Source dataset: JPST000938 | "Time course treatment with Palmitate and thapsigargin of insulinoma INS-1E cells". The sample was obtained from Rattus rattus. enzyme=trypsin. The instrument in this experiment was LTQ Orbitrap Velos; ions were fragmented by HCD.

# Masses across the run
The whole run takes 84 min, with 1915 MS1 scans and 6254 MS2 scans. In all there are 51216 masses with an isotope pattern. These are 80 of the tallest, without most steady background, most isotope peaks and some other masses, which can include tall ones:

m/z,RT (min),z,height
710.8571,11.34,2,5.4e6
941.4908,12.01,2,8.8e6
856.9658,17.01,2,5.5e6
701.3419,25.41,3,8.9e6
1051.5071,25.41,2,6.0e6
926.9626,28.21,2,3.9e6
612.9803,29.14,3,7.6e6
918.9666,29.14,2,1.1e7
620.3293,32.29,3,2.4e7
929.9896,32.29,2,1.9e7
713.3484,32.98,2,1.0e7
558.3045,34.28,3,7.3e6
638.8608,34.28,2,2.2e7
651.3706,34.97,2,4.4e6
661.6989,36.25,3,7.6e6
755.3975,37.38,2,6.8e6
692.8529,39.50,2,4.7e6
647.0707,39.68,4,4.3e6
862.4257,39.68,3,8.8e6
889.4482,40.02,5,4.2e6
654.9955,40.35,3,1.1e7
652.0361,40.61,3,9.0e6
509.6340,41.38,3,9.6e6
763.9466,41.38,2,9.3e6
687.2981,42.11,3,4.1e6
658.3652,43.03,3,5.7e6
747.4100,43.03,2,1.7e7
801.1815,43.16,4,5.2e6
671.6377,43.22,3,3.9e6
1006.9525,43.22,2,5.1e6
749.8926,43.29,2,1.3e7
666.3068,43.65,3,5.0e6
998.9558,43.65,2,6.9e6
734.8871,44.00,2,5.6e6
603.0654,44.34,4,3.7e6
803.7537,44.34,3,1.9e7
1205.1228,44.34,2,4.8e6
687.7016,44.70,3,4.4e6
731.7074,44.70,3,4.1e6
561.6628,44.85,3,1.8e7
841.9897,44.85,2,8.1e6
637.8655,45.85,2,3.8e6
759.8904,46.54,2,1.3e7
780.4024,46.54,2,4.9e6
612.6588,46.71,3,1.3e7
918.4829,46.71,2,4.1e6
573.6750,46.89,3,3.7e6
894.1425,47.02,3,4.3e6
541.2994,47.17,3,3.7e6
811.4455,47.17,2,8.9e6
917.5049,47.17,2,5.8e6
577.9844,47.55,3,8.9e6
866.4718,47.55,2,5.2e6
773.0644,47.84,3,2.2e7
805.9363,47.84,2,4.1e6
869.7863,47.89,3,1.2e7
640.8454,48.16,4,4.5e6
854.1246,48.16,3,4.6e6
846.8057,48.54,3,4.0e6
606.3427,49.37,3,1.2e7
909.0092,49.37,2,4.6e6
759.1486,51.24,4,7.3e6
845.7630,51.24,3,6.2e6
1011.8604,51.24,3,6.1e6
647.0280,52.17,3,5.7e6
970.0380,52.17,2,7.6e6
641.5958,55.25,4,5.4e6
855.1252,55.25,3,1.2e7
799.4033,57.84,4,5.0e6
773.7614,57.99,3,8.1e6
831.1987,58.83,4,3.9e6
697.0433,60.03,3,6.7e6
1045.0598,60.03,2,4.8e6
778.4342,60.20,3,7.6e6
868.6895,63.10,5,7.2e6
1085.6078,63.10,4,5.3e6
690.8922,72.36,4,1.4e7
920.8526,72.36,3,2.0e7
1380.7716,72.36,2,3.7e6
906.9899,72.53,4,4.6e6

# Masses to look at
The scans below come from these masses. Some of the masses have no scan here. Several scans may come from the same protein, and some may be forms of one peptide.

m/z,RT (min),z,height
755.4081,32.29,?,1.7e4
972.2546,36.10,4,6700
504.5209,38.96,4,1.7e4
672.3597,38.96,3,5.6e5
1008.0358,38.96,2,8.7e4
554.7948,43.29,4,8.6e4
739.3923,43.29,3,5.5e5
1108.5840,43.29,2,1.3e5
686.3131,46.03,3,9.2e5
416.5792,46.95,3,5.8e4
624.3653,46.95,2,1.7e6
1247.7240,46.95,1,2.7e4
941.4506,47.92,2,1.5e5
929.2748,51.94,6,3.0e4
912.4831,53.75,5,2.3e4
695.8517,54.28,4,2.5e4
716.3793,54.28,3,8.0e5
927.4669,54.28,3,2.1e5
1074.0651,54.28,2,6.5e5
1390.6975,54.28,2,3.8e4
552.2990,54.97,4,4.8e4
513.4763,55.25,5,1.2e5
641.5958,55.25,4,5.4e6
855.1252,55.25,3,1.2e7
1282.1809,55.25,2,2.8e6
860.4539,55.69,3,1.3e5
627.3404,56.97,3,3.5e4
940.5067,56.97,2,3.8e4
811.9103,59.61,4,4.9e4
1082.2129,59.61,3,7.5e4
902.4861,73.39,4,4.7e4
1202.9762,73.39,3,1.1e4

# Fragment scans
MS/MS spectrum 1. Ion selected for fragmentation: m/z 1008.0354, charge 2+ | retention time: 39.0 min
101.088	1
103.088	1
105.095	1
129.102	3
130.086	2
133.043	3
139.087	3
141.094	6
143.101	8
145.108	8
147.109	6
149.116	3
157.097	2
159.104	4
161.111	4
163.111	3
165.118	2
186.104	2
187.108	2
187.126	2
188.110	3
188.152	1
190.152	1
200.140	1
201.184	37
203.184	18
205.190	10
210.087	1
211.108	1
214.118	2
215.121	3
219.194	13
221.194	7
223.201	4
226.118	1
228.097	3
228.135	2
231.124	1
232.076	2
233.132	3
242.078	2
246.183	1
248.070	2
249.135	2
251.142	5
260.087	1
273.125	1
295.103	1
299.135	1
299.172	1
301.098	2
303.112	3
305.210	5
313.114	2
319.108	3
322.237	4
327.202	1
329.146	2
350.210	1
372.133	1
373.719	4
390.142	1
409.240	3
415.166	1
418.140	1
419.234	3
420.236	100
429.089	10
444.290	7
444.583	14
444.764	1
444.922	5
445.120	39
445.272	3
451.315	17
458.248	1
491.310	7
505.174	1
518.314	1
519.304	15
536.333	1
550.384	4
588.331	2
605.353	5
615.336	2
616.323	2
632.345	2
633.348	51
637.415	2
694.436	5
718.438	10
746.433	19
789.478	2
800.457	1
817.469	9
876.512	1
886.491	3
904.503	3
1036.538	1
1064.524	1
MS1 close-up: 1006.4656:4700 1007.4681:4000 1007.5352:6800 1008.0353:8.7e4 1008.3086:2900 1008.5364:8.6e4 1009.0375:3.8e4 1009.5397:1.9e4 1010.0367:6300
Assignments:
- 451.315: y1
- 550.384: y2
- 637.415: y3
- 694.436: y4
- 420.236: b1
- 519.304: b2
- 633.348: b3
- 746.433: b4
- 817.469: b5
- 904.503: b6
- 1064.524: b7
- 615.336: b3-H2O
- 616.323: b3-NH3
- 886.491: b6-H2O
- 491.310: a2
- 605.353: a3
- 718.438: a4
- 789.478: a5
- 876.512: a6
- 1036.538: a7
- 187.108: SV internal
- 200.140: NL-CO internal
- 214.118: VN internal
- 228.135: NL internal
- 232.076: C(cam)A internal
- 242.078: DGS-H2O internal
- 248.070: SC(cam) internal
- 260.087: DGS internal
- 299.172: NLA internal
- 301.098: ASC(cam)-H2O internal
- 303.112: C(cam)AA internal
- 319.108: ASC(cam) internal
- 327.202: VNL internal
- 390.142: ASC(cam)A internal
- 418.140: C(cam)AAD internal
- 133.043: Imm-C(cam)
- 305.210: intact tag
Top candidate: (itraq8)-DVNLASC(cam)AADGSVK(itraq8)
Certainty: 99%

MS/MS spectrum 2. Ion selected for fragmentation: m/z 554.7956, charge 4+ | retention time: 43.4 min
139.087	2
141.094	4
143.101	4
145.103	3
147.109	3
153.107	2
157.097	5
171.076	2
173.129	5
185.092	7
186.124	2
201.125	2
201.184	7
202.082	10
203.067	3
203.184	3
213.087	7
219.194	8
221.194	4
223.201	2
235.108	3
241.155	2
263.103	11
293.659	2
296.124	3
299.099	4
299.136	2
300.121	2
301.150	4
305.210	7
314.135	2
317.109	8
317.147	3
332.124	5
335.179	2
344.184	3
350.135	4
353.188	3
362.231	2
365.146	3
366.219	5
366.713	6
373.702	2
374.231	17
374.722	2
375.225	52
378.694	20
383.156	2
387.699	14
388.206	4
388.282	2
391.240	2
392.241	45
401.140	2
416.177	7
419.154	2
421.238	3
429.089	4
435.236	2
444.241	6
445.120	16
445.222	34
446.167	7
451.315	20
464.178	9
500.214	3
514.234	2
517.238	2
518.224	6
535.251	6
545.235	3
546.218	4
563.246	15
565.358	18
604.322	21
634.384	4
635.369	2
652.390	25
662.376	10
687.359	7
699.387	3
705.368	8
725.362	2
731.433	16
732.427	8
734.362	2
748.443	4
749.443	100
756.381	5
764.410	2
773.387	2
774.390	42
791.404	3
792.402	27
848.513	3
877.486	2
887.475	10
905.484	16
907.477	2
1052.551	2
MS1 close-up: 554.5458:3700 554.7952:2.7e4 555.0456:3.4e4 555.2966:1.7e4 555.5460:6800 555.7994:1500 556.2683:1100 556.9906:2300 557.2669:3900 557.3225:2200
Assignments:
- 451.315: y1
- 565.358: y2
- 652.390: y3
- 749.443: y4
- 375.225: y4++
- 848.513: y5
- 392.241: b1
- 604.322: b3
- 705.368: b4
- 792.402: b5
- 905.484: b6
- 1052.551: b7
- 634.384: y3-H2O
- 635.369: y3-NH3
- 731.433: y4-H2O
- 366.219: y4-H2O++
- 366.713: y4-NH3++
- 687.359: b4-H2O
- 774.390: b5-H2O
- 887.475: b6-H2O
- 764.410: a5
- 877.486: a6
- 157.097: PS-CO internal
- 173.129: SI-CO internal
- 185.092: PS internal
- 201.125: SI internal
- 202.082: SN internal
- 203.067: DS internal
- 213.087: PD internal
- 235.108: FD-CO internal
- 263.103: FD internal
- 296.124: PDT-H2O internal
- 299.099: DSN-H2O internal
- 299.136: PSN internal
- 301.150: SNV internal
- 314.135: PDT internal
- 317.109: DSN internal
- 332.124: FDS-H2O internal
- 350.135: FDS internal
- 416.177: DSNV internal
- 464.178: FDSN internal
- 305.210: intact tag
- 732.427: y4-H2O iso1
Top candidate: (itraq8)-SPDTSIFDSNVPSNK(itraq8)
Certainty: 99%

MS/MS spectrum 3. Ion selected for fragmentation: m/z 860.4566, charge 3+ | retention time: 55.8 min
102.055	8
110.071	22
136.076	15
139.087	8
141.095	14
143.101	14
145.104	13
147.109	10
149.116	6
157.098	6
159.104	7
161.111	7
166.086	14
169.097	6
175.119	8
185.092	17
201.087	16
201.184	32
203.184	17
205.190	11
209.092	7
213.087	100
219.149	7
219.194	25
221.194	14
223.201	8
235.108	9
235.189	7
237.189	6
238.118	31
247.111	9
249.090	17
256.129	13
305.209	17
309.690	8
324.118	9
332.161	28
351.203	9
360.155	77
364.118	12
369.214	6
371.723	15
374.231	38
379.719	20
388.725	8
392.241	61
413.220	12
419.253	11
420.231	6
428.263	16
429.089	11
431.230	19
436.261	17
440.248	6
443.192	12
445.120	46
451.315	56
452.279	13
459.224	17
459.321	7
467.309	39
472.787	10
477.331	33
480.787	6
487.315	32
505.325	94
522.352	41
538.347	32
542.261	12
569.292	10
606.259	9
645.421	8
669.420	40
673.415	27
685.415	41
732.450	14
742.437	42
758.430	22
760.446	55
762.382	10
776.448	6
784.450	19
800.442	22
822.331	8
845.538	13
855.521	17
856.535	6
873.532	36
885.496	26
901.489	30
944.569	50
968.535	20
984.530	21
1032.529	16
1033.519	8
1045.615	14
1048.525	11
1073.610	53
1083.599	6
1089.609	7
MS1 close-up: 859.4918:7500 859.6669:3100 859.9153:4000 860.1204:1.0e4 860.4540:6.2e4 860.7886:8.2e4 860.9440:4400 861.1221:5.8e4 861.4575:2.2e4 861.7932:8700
Assignments: no assignments
Top candidate: unknown

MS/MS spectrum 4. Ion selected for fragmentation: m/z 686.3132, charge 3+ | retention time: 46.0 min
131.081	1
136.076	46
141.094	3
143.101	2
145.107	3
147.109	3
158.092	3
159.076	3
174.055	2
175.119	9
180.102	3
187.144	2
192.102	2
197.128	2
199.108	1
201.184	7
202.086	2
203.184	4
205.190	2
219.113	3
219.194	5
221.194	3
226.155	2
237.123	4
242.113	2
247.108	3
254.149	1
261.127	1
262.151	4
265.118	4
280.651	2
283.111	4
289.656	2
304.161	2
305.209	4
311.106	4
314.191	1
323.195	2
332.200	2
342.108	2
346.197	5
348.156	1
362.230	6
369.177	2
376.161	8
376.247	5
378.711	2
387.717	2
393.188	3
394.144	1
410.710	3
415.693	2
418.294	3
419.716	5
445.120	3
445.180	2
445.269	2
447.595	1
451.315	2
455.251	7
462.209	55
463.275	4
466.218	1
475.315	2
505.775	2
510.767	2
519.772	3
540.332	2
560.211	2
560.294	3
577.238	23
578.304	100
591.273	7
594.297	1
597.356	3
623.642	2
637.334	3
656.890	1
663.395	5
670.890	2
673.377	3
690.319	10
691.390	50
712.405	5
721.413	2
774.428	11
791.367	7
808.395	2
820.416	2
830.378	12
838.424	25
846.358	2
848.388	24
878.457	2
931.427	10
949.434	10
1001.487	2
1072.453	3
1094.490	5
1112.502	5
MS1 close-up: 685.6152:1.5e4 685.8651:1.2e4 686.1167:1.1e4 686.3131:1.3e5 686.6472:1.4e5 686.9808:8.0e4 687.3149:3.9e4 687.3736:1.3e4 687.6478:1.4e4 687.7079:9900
Assignments: no assignments
Top candidate: not identified

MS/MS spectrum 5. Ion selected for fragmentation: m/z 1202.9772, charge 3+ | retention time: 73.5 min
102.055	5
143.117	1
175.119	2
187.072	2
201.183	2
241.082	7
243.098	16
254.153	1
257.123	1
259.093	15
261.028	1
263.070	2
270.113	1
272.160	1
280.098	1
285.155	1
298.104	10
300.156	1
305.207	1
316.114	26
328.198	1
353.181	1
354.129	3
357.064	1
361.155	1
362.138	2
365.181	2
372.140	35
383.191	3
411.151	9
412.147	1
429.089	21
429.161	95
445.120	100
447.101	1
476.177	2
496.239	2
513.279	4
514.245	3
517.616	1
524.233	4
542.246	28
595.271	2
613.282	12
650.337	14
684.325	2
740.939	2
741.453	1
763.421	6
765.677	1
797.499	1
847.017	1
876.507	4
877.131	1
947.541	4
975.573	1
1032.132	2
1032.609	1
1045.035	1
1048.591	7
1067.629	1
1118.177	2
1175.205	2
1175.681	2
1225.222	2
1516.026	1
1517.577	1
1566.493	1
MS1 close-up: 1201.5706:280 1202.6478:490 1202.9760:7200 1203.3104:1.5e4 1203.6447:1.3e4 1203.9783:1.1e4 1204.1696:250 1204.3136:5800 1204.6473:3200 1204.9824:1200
Assignments:
- 175.119: y1
- 243.098: b2
- 372.140: b3
- 429.161: b4
- 542.246: b5
- 613.282: b6
- 684.325: b7
- 513.279: y5-H2O
- 650.337: y6-H2O
- 763.421: y7-H2O
- 876.507: y8-H2O
- 947.541: y9-H2O
- 1048.591: y10-H2O
- 354.129: b3-H2O
- 411.151: b4-H2O
- 524.233: b5-H2O
- 595.271: b6-H2O
- 514.245: a5
- 187.072: EG internal
- 241.082: EE-H2O internal
- 257.123: AAGG internal
- 259.093: EE internal
- 285.155: AGGV internal
- 298.104: EEG-H2O internal
- 300.156: EGI internal
- 316.114: EEG internal
- 102.055: Imm-E
- 412.147: b4-H2O iso1
Top candidate: (ac)-AEEGIAAGGVMDINTALQEVPK(itraq8)TALIHDGLAR
Certainty: 60%

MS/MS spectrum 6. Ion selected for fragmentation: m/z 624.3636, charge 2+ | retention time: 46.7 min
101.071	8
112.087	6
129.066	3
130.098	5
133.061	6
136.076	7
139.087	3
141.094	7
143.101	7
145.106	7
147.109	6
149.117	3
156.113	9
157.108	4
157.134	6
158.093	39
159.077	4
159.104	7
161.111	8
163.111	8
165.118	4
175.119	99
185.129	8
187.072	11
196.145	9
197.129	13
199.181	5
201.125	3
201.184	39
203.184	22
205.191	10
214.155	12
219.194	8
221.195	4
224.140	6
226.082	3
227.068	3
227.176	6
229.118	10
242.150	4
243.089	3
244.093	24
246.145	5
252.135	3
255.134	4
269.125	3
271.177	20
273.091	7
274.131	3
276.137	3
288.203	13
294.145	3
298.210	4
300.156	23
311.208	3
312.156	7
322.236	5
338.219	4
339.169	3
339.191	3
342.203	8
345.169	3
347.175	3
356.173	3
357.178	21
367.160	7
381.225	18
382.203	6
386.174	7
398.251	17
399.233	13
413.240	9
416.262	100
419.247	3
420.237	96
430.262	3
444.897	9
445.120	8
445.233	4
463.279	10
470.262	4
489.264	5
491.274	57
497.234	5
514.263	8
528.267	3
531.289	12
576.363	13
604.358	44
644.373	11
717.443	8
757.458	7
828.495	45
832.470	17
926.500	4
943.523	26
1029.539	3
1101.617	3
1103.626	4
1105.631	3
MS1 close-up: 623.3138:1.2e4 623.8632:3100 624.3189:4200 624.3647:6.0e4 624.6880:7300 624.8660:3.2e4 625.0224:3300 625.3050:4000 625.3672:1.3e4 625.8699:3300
Assignments:
- 175.119: y1
- 288.203: y2
- 416.262: y3
- 531.289: y4
- 644.373: y5
- 757.458: y6
- 828.495: y7
- 420.237: b1
- 491.274: b2
- 604.358: b3
- 717.443: b4
- 832.470: b5
- 157.108: y1-H2O
- 158.093: y1-NH3
- 271.177: y2-NH3
- 398.251: y3-H2O
- 399.233: y3-NH3
- 514.263: y4-NH3
- 463.279: a2
- 576.363: a3
- 157.134: AL-CO internal
- 185.129: AL internal
- 199.181: LL-CO internal
- 201.125: LD-CO internal
- 214.155: QI-CO internal
- 227.176: LL internal
- 229.118: LD internal
- 242.150: QI internal
- 244.093: DQ internal
- 298.210: ALL internal
- 342.203: LLD internal
- 357.178: LDQ internal
- 413.240: ALLD internal
- 470.262: LLDQ internal
- 101.071: Imm-Q
- 112.087: Imm-R-NH3
Top candidate: (itraq8)-DALLDQIR
Certainty: 99%

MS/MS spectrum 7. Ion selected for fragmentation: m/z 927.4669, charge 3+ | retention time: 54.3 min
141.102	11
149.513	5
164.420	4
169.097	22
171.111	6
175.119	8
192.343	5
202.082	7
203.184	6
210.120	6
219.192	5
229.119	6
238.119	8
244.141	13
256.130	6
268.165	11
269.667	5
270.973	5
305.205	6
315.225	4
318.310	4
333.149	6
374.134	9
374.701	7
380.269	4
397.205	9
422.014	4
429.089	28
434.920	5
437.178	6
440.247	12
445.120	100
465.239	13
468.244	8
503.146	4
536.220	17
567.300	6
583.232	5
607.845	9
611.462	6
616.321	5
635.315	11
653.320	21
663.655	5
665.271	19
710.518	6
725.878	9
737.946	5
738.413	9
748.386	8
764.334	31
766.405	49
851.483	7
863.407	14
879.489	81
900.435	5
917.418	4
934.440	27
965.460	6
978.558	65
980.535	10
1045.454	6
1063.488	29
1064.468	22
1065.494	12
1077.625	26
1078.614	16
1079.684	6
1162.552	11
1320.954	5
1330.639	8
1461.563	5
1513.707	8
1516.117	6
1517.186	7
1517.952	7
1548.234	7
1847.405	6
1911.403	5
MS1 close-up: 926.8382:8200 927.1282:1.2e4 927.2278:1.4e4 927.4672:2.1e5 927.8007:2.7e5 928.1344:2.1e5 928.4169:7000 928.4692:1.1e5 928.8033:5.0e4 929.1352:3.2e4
Assignments:
- 175.119: y1
- 536.220: y4
- 665.271: y5
- 764.334: y6
- 863.407: y7
- 934.440: y8
- 1063.488: y9
- 1162.552: y10
- 1330.639: y12
- 465.239: b1
- 653.320: b3
- 766.405: b4
- 879.489: b5
- 978.558: b6
- 1077.625: b7
- 244.141: y2-H2O
- 917.418: y8-NH3
- 1513.707: y14-H2O
- 635.315: b3-H2O
- 738.413: a4
- 851.483: a5
- 141.102: PA-CO internal
- 169.097: PA internal
- 171.111: AV internal
- 202.082: NS internal
- 229.119: VE internal
- 238.119: SPA-H2O internal
- 256.130: SPA internal
- 268.165: PAV internal
- 374.134: GDNS internal
- 397.205: PAVE internal
- 468.244: PAVEA internal
- 1078.614: b7 iso1
Top candidate: (itraq8)-C(cam)STLLVVGDNSPAVEAVVEC(cam)NSR
Certainty: 99%

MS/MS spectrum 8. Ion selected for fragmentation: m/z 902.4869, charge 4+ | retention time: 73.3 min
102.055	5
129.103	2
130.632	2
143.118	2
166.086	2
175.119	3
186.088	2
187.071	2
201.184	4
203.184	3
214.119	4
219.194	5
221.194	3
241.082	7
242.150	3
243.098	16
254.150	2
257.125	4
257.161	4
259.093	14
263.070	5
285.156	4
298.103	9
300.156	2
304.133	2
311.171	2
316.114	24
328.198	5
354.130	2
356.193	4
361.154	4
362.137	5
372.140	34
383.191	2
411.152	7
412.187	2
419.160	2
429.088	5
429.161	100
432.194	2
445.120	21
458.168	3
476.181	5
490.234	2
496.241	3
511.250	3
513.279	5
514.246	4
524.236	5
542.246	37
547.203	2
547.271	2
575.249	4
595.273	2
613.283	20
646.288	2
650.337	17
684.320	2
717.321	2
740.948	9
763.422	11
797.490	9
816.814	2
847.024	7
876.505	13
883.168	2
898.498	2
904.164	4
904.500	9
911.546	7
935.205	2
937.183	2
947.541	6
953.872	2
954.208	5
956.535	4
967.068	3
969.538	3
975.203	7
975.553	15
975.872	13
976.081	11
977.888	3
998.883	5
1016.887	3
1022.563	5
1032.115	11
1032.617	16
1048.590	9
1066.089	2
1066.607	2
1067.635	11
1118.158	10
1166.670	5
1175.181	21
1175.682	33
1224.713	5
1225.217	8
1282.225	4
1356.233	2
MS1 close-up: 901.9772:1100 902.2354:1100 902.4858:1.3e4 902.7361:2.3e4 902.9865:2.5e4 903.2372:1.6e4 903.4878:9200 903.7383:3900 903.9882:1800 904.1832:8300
Assignments:
- 175.119: y1
- 1066.607: y10
- 904.164: y22+++
- 937.183: y23+++
- 975.203: y25+++
- 998.883: y26+++
- 1022.563: y27+++
- 243.098: b2
- 372.140: b3
- 429.161: b4
- 542.246: b5
- 613.283: b6
- 684.320: b7
- 513.279: y5-H2O
- 650.337: y6-H2O
- 763.422: y7-H2O
- 876.505: y8-H2O
- 947.541: y9-H2O
- 1048.590: y10-H2O
- 740.948: y11-H2O++
- 354.130: b3-H2O
- 411.152: b4-H2O
- 524.236: b5-H2O
- 595.273: b6-H2O
- 514.246: a5
- 186.088: AGG internal
- 187.071: EG internal
- 214.119: GGV internal
- 241.082: EE-H2O internal
- 242.150: LQ internal
- 257.125: AAGG internal
- 259.093: EE internal
- 285.156: AGGV internal
- 298.103: EEG-H2O internal
- 300.156: EGI internal
- 316.114: EEG internal
- 102.055: Imm-E
- 904.500: y22+++ iso1
- 975.553: y25+++ iso1
- 975.872: y25+++ iso2
Top candidate: (ac)-AEEGIAAGGVMDINTALQEVPK(itraq8)TALIHDGLAR
Certainty: 90%

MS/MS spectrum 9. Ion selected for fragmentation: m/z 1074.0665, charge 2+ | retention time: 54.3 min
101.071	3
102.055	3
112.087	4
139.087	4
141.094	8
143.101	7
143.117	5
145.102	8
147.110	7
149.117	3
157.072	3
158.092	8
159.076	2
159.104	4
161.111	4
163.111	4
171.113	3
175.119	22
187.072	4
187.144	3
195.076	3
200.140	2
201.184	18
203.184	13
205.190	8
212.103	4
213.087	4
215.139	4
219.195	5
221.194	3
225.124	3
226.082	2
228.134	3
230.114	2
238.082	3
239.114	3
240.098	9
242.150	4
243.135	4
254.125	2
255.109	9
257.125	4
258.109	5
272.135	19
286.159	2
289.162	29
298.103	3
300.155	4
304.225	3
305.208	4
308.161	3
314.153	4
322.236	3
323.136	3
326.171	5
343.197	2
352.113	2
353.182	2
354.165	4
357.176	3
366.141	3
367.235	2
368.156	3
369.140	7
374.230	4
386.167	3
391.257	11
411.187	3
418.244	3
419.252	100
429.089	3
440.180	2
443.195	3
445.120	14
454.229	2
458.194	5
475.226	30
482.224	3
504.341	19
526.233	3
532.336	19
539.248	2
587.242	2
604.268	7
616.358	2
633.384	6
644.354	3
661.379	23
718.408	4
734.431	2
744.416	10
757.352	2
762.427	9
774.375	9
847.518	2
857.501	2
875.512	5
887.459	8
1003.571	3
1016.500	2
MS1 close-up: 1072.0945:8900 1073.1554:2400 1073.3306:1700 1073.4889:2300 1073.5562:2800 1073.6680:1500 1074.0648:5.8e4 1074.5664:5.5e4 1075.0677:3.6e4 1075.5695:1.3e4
Assignments:
- 175.119: y1
- 289.162: y2
- 475.226: y4
- 604.268: y5
- 774.375: y7
- 887.459: y8
- 1016.500: y9
- 419.252: b1
- 532.336: b2
- 661.379: b3
- 762.427: b4
- 875.512: b5
- 1003.571: b6
- 158.092: y1-NH3
- 272.135: y2-NH3
- 458.194: y4-NH3
- 587.242: y5-NH3
- 757.352: y7-NH3
- 644.354: b3-NH3
- 744.416: b4-H2O
- 857.501: b5-H2O
- 391.257: a1
- 504.341: a2
- 633.384: a3
- 734.431: a4
- 847.518: a5
- 143.117: LG-CO internal
- 159.076: EG-CO internal
- 171.113: LG internal
- 187.072: EG internal
- 187.144: TL-CO internal
- 215.139: TL internal
- 225.124: LE-H2O internal
- 230.114: QE-CO internal
- 240.098: QE-H2O internal
- 242.150: LQ internal
- 243.135: LE internal
- 257.125: QQ internal
- 258.109: QE internal
- 300.155: ELG internal
- 343.197: TLQ internal
- 357.176: GIEG internal
- 368.156: QQE-H2O internal
- 386.167: QQE internal
- 101.071: Imm-Q
- 102.055: Imm-E
- 112.087: Imm-R-NH3
- 305.208: intact tag
Top candidate: (itraq8)-NLETLQQELGIEGENR
Certainty: 99%

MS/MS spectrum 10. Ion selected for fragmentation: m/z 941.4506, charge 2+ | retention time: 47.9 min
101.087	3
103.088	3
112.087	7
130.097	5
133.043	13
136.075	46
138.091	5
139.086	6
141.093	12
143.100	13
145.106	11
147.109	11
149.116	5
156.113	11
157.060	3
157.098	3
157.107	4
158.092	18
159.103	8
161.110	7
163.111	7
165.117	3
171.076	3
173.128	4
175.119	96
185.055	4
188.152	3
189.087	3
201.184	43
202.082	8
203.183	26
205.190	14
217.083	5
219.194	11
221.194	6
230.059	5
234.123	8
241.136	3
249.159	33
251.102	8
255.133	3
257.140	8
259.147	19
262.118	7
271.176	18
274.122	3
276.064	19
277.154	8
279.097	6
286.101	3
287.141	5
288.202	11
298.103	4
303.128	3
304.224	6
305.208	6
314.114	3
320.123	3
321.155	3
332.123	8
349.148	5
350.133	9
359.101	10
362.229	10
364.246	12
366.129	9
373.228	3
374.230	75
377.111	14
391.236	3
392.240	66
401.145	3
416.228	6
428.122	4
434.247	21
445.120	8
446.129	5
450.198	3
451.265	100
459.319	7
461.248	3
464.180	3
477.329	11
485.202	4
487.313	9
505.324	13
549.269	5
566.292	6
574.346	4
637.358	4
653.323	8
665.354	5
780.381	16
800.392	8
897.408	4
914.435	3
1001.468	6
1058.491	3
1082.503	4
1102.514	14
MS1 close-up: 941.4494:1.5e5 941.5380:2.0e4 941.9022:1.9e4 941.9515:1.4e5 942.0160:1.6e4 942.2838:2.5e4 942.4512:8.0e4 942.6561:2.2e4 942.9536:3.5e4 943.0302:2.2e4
Assignments:
- 175.119: y1
- 288.202: y2
- 451.265: y3
- 566.292: y4
- 653.323: y5
- 800.392: y6
- 914.435: y7
- 1001.468: y8
- 1102.514: y9
- 392.240: b1
- 505.324: b2
- 665.354: b3
- 780.381: b4
- 1082.503: b7
- 157.107: y1-H2O
- 158.092: y1-NH3
- 271.176: y2-NH3
- 549.269: y4-NH3
- 897.408: y7-NH3
- 487.313: b2-H2O
- 364.246: a1
- 477.329: a2
- 637.358: a3
- 171.076: TS-H2O internal
- 189.087: TS internal
- 202.082: SN internal
- 217.083: DT internal
- 234.123: NF-CO internal
- 249.159: YI-CO internal
- 251.102: DY-CO internal
- 262.118: NF internal
- 274.122: IC(cam) internal
- 276.064: C(cam)D internal
- 277.154: YI internal
- 279.097: DY internal
- 303.128: TSN internal
- 332.123: FSD-H2O internal
- 349.148: SNF internal
- 350.133: FSD internal
- 359.101: C(cam)DT-H2O internal
- 366.129: SDY internal
- 377.111: C(cam)DT internal
- 450.198: TSNF internal
- 464.180: NFSD internal
- 112.087: Imm-R-NH3
- 133.043: Imm-C(cam)
- 136.075: Imm-Y
- 305.208: intact tag
Top candidate: (itraq8)-SIC(cam)DTSNFSDYIR
Certainty: 99%

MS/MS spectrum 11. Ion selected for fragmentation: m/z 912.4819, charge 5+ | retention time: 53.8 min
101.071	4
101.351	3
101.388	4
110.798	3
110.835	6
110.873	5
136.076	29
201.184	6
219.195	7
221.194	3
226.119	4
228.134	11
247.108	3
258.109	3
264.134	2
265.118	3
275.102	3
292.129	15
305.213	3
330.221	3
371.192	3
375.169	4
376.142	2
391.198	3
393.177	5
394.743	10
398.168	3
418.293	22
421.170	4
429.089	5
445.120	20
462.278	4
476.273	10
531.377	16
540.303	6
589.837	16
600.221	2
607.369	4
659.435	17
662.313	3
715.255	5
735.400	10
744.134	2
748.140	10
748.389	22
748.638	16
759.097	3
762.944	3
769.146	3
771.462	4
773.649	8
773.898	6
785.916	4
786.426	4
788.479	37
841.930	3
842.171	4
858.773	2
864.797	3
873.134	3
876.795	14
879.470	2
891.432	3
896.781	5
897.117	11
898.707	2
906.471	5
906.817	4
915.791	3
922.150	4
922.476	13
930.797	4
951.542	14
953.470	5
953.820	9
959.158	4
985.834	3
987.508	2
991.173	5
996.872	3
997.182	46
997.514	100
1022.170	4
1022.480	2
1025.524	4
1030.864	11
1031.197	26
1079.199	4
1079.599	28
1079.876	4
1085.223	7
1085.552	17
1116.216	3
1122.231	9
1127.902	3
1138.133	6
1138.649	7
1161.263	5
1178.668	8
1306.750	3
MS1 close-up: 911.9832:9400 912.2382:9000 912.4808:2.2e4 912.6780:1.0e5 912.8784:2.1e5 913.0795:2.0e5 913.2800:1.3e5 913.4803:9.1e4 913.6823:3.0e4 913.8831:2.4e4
Assignments:
- 607.369: y8++
- 771.462: y11++
- 996.872: y22+++
- 418.293: b1
- 531.377: b2
- 659.435: b3
- 788.479: b4
- 951.542: b5
- 1079.599: b6
- 1178.668: b7
- 1306.750: b8
- 762.944: y11-NH3++
- 371.192: LQE internal
- 375.169: QYT-H2O internal
- 391.198: YQV internal
- 393.177: QYT internal
- 398.168: PQGD internal
- 421.170: QEY internal
- 600.221: PQGDSD internal
- 101.071: Imm-Q
- 136.076: Imm-Y
- 305.213: intact tag
Top candidate: (itraq8)-ILQEYQVQYTPQGDSDDGK(itraq8)ENQTVHK(itraq8)NLDGLL
Certainty: 90%

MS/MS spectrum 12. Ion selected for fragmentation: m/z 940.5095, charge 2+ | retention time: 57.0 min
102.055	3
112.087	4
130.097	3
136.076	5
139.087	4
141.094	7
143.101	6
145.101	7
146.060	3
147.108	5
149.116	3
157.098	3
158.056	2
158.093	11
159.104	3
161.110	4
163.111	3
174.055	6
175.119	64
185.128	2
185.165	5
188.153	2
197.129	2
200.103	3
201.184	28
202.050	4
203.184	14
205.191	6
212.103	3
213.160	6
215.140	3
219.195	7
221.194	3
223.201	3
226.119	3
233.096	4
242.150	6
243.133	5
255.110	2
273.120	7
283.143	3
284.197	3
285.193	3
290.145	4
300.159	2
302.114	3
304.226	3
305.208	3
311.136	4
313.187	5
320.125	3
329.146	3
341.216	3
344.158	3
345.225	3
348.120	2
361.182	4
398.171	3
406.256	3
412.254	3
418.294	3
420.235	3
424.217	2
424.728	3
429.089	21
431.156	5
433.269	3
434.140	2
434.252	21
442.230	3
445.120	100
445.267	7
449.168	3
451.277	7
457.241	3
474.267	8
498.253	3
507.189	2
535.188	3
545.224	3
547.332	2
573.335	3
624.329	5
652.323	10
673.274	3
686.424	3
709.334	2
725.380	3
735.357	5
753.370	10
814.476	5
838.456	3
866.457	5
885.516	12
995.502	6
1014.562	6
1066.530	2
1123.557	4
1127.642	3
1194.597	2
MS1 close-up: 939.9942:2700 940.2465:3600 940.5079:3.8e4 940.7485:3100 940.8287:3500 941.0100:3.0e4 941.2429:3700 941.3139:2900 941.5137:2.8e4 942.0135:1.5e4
Assignments:
- 175.119: y1
- 290.145: y2
- 361.182: y3
- 474.267: y4
- 573.335: y5
- 686.424: y6
- 814.476: y8
- 885.516: y9
- 1014.562: y10
- 1127.642: y11
- 434.252: b1
- 652.323: b2
- 753.370: b3
- 866.457: b4
- 995.502: b5
- 1066.530: b6
- 1123.557: b7
- 1194.597: b8
- 158.093: y1-NH3
- 273.120: y2-NH3
- 344.158: y3-NH3
- 457.241: y4-NH3
- 735.357: b3-H2O
- 406.256: a1
- 624.329: a2
- 725.380: a3
- 838.456: a4
- 200.103: AGA internal
- 242.150: GAL internal
- 284.197: ALV internal
- 300.159: LAD internal
- 313.187: AGAL internal
- 329.146: EAGA internal
- 341.216: GALV internal
- 102.055: Imm-E
- 112.087: Imm-R-NH3
- 305.208: intact tag
Top candidate: (itraq8)-EW(diox)TLEAGALVLADR
Certainty: 90%

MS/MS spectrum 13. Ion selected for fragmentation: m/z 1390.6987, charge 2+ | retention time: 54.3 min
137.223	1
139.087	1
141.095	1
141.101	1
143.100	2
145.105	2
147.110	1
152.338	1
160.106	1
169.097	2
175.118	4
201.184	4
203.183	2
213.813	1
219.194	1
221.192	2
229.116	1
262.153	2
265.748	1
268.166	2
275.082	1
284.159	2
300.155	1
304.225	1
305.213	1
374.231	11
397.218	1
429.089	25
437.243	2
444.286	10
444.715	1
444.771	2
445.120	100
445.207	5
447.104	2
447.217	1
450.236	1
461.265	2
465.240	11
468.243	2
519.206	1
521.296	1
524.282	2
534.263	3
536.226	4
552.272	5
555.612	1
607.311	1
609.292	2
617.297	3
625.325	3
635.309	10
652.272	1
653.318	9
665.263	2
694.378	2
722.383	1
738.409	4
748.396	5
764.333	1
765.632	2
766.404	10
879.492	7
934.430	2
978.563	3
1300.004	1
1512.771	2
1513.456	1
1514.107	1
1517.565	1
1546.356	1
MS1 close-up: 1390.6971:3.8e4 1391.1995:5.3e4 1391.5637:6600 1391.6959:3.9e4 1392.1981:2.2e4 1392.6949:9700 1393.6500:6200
The same neutral mass as scan 7, in a different charge state and at about the same time. Shared peaks include that scan's b4, b5, b6, y1, y4, y5, y6 and y8.
Assignments:
- 175.118: y1
- 262.153: y2
- 536.226: y4
- 665.263: y5
- 764.333: y6
- 934.430: y8
- 617.297: y11++
- 465.240: b1
- 552.272: b2
- 653.318: b3
- 766.404: b4
- 879.492: b5
- 978.563: b6
- 519.206: y4-NH3
- 534.263: b2-H2O
- 635.309: b3-H2O
- 748.396: b4-H2O
- 437.243: a1
- 524.282: a2
- 625.325: a3
- 738.409: a4
- 268.166: PAV internal
- 300.155: AVE internal
- 468.243: PAVEA internal
- 305.213: intact tag
Top candidate: (itraq8)-C(cam)STLLVVGDNSPAVEAVVEC(cam)NSR
Certainty: 99%

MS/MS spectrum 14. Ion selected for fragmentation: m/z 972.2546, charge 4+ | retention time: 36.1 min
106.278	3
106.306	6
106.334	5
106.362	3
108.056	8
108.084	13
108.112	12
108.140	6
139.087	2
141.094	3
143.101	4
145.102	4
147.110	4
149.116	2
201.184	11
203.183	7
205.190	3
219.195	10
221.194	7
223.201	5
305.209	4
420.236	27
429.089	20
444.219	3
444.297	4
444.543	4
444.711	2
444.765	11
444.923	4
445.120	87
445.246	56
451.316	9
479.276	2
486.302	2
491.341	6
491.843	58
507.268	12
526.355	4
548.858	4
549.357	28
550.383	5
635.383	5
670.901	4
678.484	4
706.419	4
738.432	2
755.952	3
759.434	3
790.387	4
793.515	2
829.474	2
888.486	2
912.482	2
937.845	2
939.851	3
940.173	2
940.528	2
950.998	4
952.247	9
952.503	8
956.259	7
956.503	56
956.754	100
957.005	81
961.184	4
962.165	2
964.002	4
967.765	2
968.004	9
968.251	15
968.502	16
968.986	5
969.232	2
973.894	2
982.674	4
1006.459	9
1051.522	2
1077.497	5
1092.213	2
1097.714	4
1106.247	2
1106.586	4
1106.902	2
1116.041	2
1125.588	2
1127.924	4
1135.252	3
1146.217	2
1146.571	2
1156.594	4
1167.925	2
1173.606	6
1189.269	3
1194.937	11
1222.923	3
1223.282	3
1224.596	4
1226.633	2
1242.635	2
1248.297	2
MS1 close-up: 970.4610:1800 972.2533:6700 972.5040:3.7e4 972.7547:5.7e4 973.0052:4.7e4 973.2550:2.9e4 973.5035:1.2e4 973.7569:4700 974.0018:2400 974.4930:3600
Assignments:
- 451.316: y1
- 550.383: y2
- 982.674: y3
- 491.843: y3++
- 548.858: y4++
- 420.236: b1
- 507.268: b2
- 790.387: b5
- 1006.459: b7
- 1077.497: b8
- 479.276: a2
- 956.259: p-CH4SO++++
- 967.765: p-H2O++++
- 968.004: p-NH3++++
- 305.209: intact tag
- 968.251: p-NH3++++ iso1
- 968.502: p-NH3++++ iso2
Top candidate: (itraq8)-DSPGETDAFGNSEGK(itraq8)EM(ox)VAAGDNK(itraq8)VK(itraq8)
Certainty: 90%

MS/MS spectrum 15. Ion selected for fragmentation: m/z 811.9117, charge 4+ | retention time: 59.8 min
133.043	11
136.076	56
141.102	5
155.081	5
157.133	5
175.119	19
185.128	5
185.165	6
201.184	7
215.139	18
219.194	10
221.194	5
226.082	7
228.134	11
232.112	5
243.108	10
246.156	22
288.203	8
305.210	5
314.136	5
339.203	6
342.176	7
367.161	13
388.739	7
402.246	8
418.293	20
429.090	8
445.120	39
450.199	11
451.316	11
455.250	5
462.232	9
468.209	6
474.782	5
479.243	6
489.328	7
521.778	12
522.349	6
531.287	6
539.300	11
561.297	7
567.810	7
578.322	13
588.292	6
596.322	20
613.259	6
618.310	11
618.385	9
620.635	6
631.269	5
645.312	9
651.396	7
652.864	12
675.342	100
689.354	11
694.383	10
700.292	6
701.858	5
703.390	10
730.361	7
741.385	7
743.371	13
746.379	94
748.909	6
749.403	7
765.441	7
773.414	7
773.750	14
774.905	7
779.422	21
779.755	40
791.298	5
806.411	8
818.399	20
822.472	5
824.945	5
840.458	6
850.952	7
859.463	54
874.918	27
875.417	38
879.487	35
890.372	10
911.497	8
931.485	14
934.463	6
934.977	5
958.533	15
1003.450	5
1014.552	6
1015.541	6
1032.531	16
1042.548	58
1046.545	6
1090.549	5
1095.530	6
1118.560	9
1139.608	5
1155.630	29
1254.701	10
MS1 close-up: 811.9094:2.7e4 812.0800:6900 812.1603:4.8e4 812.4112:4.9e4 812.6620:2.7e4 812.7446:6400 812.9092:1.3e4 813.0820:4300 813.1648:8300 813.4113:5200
Assignments:
- 175.119: y1
- 288.203: y2
- 402.246: y3
- 531.287: y4
- 675.342: y6
- 746.379: y7
- 859.463: y8
- 958.533: y9
- 1118.560: y10
- 874.918: y16++
- 418.293: b1
- 489.328: b2
- 765.441: b4
- 822.472: b5
- 879.487: b6
- 1042.548: b7
- 1155.630: b8
- 1254.701: b9
- 1014.552: a7
- 155.081: PG internal
- 157.133: IA-CO internal
- 185.128: IA internal
- 228.134: VQ internal
- 243.108: QN internal
- 314.136: PDT internal
- 342.176: VQN internal
- 367.161: PGPD internal
- 468.209: PGPDT internal
- 631.269: PGPDTY internal
- 133.043: Imm-C(cam)
- 136.076: Imm-Y
- 305.210: intact tag
- 875.417: y16++ iso1
- 1015.541: a7 iso1
Top candidate: (itraq8)-IAEFGGYIVQNPGPDTYC(cam)VIAGSENIR
Certainty: 99%

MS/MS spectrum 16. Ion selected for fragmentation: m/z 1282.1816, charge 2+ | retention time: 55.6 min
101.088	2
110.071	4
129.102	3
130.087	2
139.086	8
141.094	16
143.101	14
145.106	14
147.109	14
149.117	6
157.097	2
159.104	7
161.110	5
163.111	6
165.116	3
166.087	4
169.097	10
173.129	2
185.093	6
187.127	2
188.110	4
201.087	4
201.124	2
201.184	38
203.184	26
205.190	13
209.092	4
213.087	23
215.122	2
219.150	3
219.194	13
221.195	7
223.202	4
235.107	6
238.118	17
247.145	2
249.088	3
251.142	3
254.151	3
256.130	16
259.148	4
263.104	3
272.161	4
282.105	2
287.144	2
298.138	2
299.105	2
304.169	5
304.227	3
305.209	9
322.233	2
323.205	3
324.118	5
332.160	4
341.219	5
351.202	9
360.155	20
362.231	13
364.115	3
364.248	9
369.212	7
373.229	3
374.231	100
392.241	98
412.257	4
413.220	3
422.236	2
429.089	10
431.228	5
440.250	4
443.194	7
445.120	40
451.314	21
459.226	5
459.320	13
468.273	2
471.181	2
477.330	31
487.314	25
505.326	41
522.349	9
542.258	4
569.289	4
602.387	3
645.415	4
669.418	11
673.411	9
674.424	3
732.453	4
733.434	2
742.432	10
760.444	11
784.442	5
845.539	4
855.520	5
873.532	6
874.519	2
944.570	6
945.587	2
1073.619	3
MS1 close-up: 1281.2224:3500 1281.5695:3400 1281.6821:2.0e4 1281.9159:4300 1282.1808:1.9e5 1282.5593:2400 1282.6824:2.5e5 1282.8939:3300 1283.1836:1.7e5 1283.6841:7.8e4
Assignments:
- 451.314: y1
- 522.349: y2
- 669.418: y3
- 784.442: y4
- 392.241: b1
- 505.326: b2
- 602.387: b3
- 673.411: b4
- 760.444: b5
- 873.532: b6
- 944.570: b7
- 1073.619: b8
- 487.314: b2-H2O
- 742.432: b5-H2O
- 855.520: b6-H2O
- 364.248: a1
- 477.330: a2
- 645.415: a4
- 732.453: a5
- 845.539: a6
- 238.118: PAS-H2O internal
- 254.151: ASL-H2O internal
- 256.130: PAS internal
- 272.161: ASL internal
- 298.138: AEP internal
- 360.155: PDF internal
- 364.115: M(ox)TD internal
- 369.212: LPAS internal
- 440.250: PASLA internal
- 459.226: PDFV internal
- 569.289: PASLAE internal
- 305.209: intact tag
- 674.424: b4 iso1
- 945.587: b7 iso1
Top candidate: (itraq8)-SLPASLAEPDFVM(ox)TDFAK(itraq8)
Certainty: 99%

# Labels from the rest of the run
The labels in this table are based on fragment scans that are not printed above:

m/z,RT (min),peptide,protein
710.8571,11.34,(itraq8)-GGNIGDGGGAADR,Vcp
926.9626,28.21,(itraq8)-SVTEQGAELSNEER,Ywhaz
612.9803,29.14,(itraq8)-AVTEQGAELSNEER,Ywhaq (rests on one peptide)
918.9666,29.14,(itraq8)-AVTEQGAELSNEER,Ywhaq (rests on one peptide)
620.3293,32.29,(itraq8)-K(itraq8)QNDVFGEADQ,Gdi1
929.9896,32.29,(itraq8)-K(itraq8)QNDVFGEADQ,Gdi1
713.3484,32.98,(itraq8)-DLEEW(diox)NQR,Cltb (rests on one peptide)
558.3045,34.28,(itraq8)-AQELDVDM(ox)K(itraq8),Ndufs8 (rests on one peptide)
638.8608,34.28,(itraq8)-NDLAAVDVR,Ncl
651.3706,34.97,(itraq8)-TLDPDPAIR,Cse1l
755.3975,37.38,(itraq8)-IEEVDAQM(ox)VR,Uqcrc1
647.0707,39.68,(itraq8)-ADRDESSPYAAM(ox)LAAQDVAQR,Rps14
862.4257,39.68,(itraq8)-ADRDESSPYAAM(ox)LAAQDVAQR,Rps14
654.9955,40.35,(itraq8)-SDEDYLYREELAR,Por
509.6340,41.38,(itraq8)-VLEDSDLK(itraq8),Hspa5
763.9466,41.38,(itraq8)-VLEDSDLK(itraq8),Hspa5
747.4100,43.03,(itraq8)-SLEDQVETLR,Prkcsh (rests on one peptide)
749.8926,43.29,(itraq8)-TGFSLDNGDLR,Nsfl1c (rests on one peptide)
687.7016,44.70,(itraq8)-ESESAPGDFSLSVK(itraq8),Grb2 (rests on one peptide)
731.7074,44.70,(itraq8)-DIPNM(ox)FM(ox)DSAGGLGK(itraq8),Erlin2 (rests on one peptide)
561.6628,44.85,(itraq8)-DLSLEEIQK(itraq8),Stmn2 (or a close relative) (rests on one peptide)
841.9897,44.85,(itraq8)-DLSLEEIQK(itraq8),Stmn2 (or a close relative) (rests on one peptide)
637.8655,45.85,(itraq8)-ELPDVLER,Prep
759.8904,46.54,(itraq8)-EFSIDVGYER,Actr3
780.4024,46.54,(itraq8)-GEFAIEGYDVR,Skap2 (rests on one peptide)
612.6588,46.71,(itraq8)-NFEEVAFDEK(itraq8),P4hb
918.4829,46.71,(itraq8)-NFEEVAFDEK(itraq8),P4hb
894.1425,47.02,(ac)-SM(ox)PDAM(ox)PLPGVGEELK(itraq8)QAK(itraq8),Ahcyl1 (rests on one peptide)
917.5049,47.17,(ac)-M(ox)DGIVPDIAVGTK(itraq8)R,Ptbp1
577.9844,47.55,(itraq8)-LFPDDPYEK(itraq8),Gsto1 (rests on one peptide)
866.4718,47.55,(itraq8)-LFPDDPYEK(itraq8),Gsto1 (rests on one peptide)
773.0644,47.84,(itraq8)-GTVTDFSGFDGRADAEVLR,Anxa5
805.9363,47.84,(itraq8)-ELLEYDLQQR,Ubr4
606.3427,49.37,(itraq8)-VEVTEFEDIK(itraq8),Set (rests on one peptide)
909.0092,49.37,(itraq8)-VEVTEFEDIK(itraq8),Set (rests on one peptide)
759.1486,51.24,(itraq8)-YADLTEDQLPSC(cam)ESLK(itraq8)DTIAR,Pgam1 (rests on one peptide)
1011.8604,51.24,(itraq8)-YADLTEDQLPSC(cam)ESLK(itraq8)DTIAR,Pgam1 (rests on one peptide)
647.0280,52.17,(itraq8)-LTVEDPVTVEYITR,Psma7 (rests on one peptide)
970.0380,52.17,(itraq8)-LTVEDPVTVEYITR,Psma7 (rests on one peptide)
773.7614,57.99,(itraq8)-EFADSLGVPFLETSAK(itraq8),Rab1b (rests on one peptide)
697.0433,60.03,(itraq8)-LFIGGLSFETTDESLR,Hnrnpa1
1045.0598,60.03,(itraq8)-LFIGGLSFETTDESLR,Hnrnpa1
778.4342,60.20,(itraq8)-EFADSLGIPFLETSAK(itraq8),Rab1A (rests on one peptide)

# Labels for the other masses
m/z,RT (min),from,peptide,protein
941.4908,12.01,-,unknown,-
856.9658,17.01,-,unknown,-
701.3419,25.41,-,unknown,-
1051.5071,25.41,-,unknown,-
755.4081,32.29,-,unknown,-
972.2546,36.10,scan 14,(itraq8)-DSPGETDAFGNSEGK(itraq8)EM(ox)VAAGDNK(itraq8)VK(itraq8),Gls
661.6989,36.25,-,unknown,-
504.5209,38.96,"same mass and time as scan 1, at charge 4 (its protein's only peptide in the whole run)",(itraq8)-DVNLASC(cam)AADGSVK(itraq8),Prpf4 (rests on one peptide)
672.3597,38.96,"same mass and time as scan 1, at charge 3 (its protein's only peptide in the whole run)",(itraq8)-DVNLASC(cam)AADGSVK(itraq8),Prpf4 (rests on one peptide)
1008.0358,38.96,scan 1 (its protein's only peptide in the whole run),(itraq8)-DVNLASC(cam)AADGSVK(itraq8),Prpf4 (rests on one peptide)
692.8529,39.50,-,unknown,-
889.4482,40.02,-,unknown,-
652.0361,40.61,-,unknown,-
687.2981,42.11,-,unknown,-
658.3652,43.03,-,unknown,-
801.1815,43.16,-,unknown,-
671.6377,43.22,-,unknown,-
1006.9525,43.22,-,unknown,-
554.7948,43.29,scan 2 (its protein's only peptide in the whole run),(itraq8)-SPDTSIFDSNVPSNK(itraq8),Zc3h14 (rests on one peptide)
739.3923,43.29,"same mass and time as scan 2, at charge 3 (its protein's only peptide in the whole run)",(itraq8)-SPDTSIFDSNVPSNK(itraq8),Zc3h14 (rests on one peptide)
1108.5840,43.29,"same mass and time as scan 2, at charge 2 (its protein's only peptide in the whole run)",(itraq8)-SPDTSIFDSNVPSNK(itraq8),Zc3h14 (rests on one peptide)
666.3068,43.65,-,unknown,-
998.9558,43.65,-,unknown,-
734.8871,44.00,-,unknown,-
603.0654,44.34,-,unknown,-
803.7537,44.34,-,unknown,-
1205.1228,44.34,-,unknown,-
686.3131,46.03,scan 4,unknown,-
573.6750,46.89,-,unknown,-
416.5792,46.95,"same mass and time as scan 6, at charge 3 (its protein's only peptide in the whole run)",(itraq8)-DALLDQIR,Wasl (rests on one peptide)
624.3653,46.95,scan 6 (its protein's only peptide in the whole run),(itraq8)-DALLDQIR,Wasl (rests on one peptide)
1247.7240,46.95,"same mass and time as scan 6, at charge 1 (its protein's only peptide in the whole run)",(itraq8)-DALLDQIR,Wasl (rests on one peptide)
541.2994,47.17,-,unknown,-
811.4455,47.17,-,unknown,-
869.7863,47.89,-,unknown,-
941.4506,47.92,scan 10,(itraq8)-SIC(cam)DTSNFSDYIR,Uba1
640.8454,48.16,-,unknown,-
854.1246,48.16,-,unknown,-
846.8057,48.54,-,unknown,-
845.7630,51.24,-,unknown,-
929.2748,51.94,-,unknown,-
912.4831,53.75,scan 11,(itraq8)-ILQEYQVQYTPQGDSDDGK(itraq8)ENQTVHK(itraq8)NLDGLL,Gls
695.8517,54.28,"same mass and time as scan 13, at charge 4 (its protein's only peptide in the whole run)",(itraq8)-C(cam)STLLVVGDNSPAVEAVVEC(cam)NSR,Ndrg3 (rests on one peptide)
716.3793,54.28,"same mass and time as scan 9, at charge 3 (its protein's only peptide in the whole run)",(itraq8)-NLETLQQELGIEGENR,Afg3l2 (rests on one peptide)
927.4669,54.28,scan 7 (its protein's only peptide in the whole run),(itraq8)-C(cam)STLLVVGDNSPAVEAVVEC(cam)NSR,Ndrg3 (rests on one peptide)
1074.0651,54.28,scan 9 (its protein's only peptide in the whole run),(itraq8)-NLETLQQELGIEGENR,Afg3l2 (rests on one peptide)
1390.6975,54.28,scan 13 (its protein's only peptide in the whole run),(itraq8)-C(cam)STLLVVGDNSPAVEAVVEC(cam)NSR,Ndrg3 (rests on one peptide)
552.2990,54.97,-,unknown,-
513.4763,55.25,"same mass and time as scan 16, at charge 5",(itraq8)-SLPASLAEPDFVM(ox)TDFAK(itraq8),Uba1
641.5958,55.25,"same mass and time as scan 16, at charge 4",(itraq8)-SLPASLAEPDFVM(ox)TDFAK(itraq8),Uba1
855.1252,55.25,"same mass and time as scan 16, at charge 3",(itraq8)-SLPASLAEPDFVM(ox)TDFAK(itraq8),Uba1
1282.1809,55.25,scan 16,(itraq8)-SLPASLAEPDFVM(ox)TDFAK(itraq8),Uba1
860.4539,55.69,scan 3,unknown,-
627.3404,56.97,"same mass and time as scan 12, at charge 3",(itraq8)-EW(diox)TLEAGALVLADR,Mcm2
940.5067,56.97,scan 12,(itraq8)-EW(diox)TLEAGALVLADR,Mcm2
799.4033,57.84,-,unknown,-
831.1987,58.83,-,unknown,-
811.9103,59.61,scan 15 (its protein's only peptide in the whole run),(itraq8)-IAEFGGYIVQNPGPDTYC(cam)VIAGSENIR,Lig4 (rests on one peptide)
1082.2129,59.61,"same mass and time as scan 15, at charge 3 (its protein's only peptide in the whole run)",(itraq8)-IAEFGGYIVQNPGPDTYC(cam)VIAGSENIR,Lig4 (rests on one peptide)
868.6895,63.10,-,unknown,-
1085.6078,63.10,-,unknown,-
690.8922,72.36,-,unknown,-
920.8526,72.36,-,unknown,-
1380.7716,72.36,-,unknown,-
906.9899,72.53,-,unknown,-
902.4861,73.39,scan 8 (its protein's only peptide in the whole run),(ac)-AEEGIAAGGVMDINTALQEVPK(itraq8)TALIHDGLAR,40S ribosomal protein S12 (D3ZG05) (rests on one peptide)
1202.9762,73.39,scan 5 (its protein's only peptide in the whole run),(ac)-AEEGIAAGGVMDINTALQEVPK(itraq8)TALIHDGLAR (uncertain),"40S ribosomal protein S12 (D3ZG05), if the peptide is right (rests on one peptide)"

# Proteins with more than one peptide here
- Scans 10 and 16: 2 peptides of Ubiquitin-like modifier-activating enzyme 1 (Uba1, Q5U300, Rattus norvegicus). These scans cover residues 276-288 and 305-322 of its 1058 residues.
- Scans 11 and 14: 2 peptides of Glutaminase kidney isoform, mitochondrial (Gls, P13264, Rattus norvegicus). These scans cover residues 112-137 and 643-674 of its 674 residues.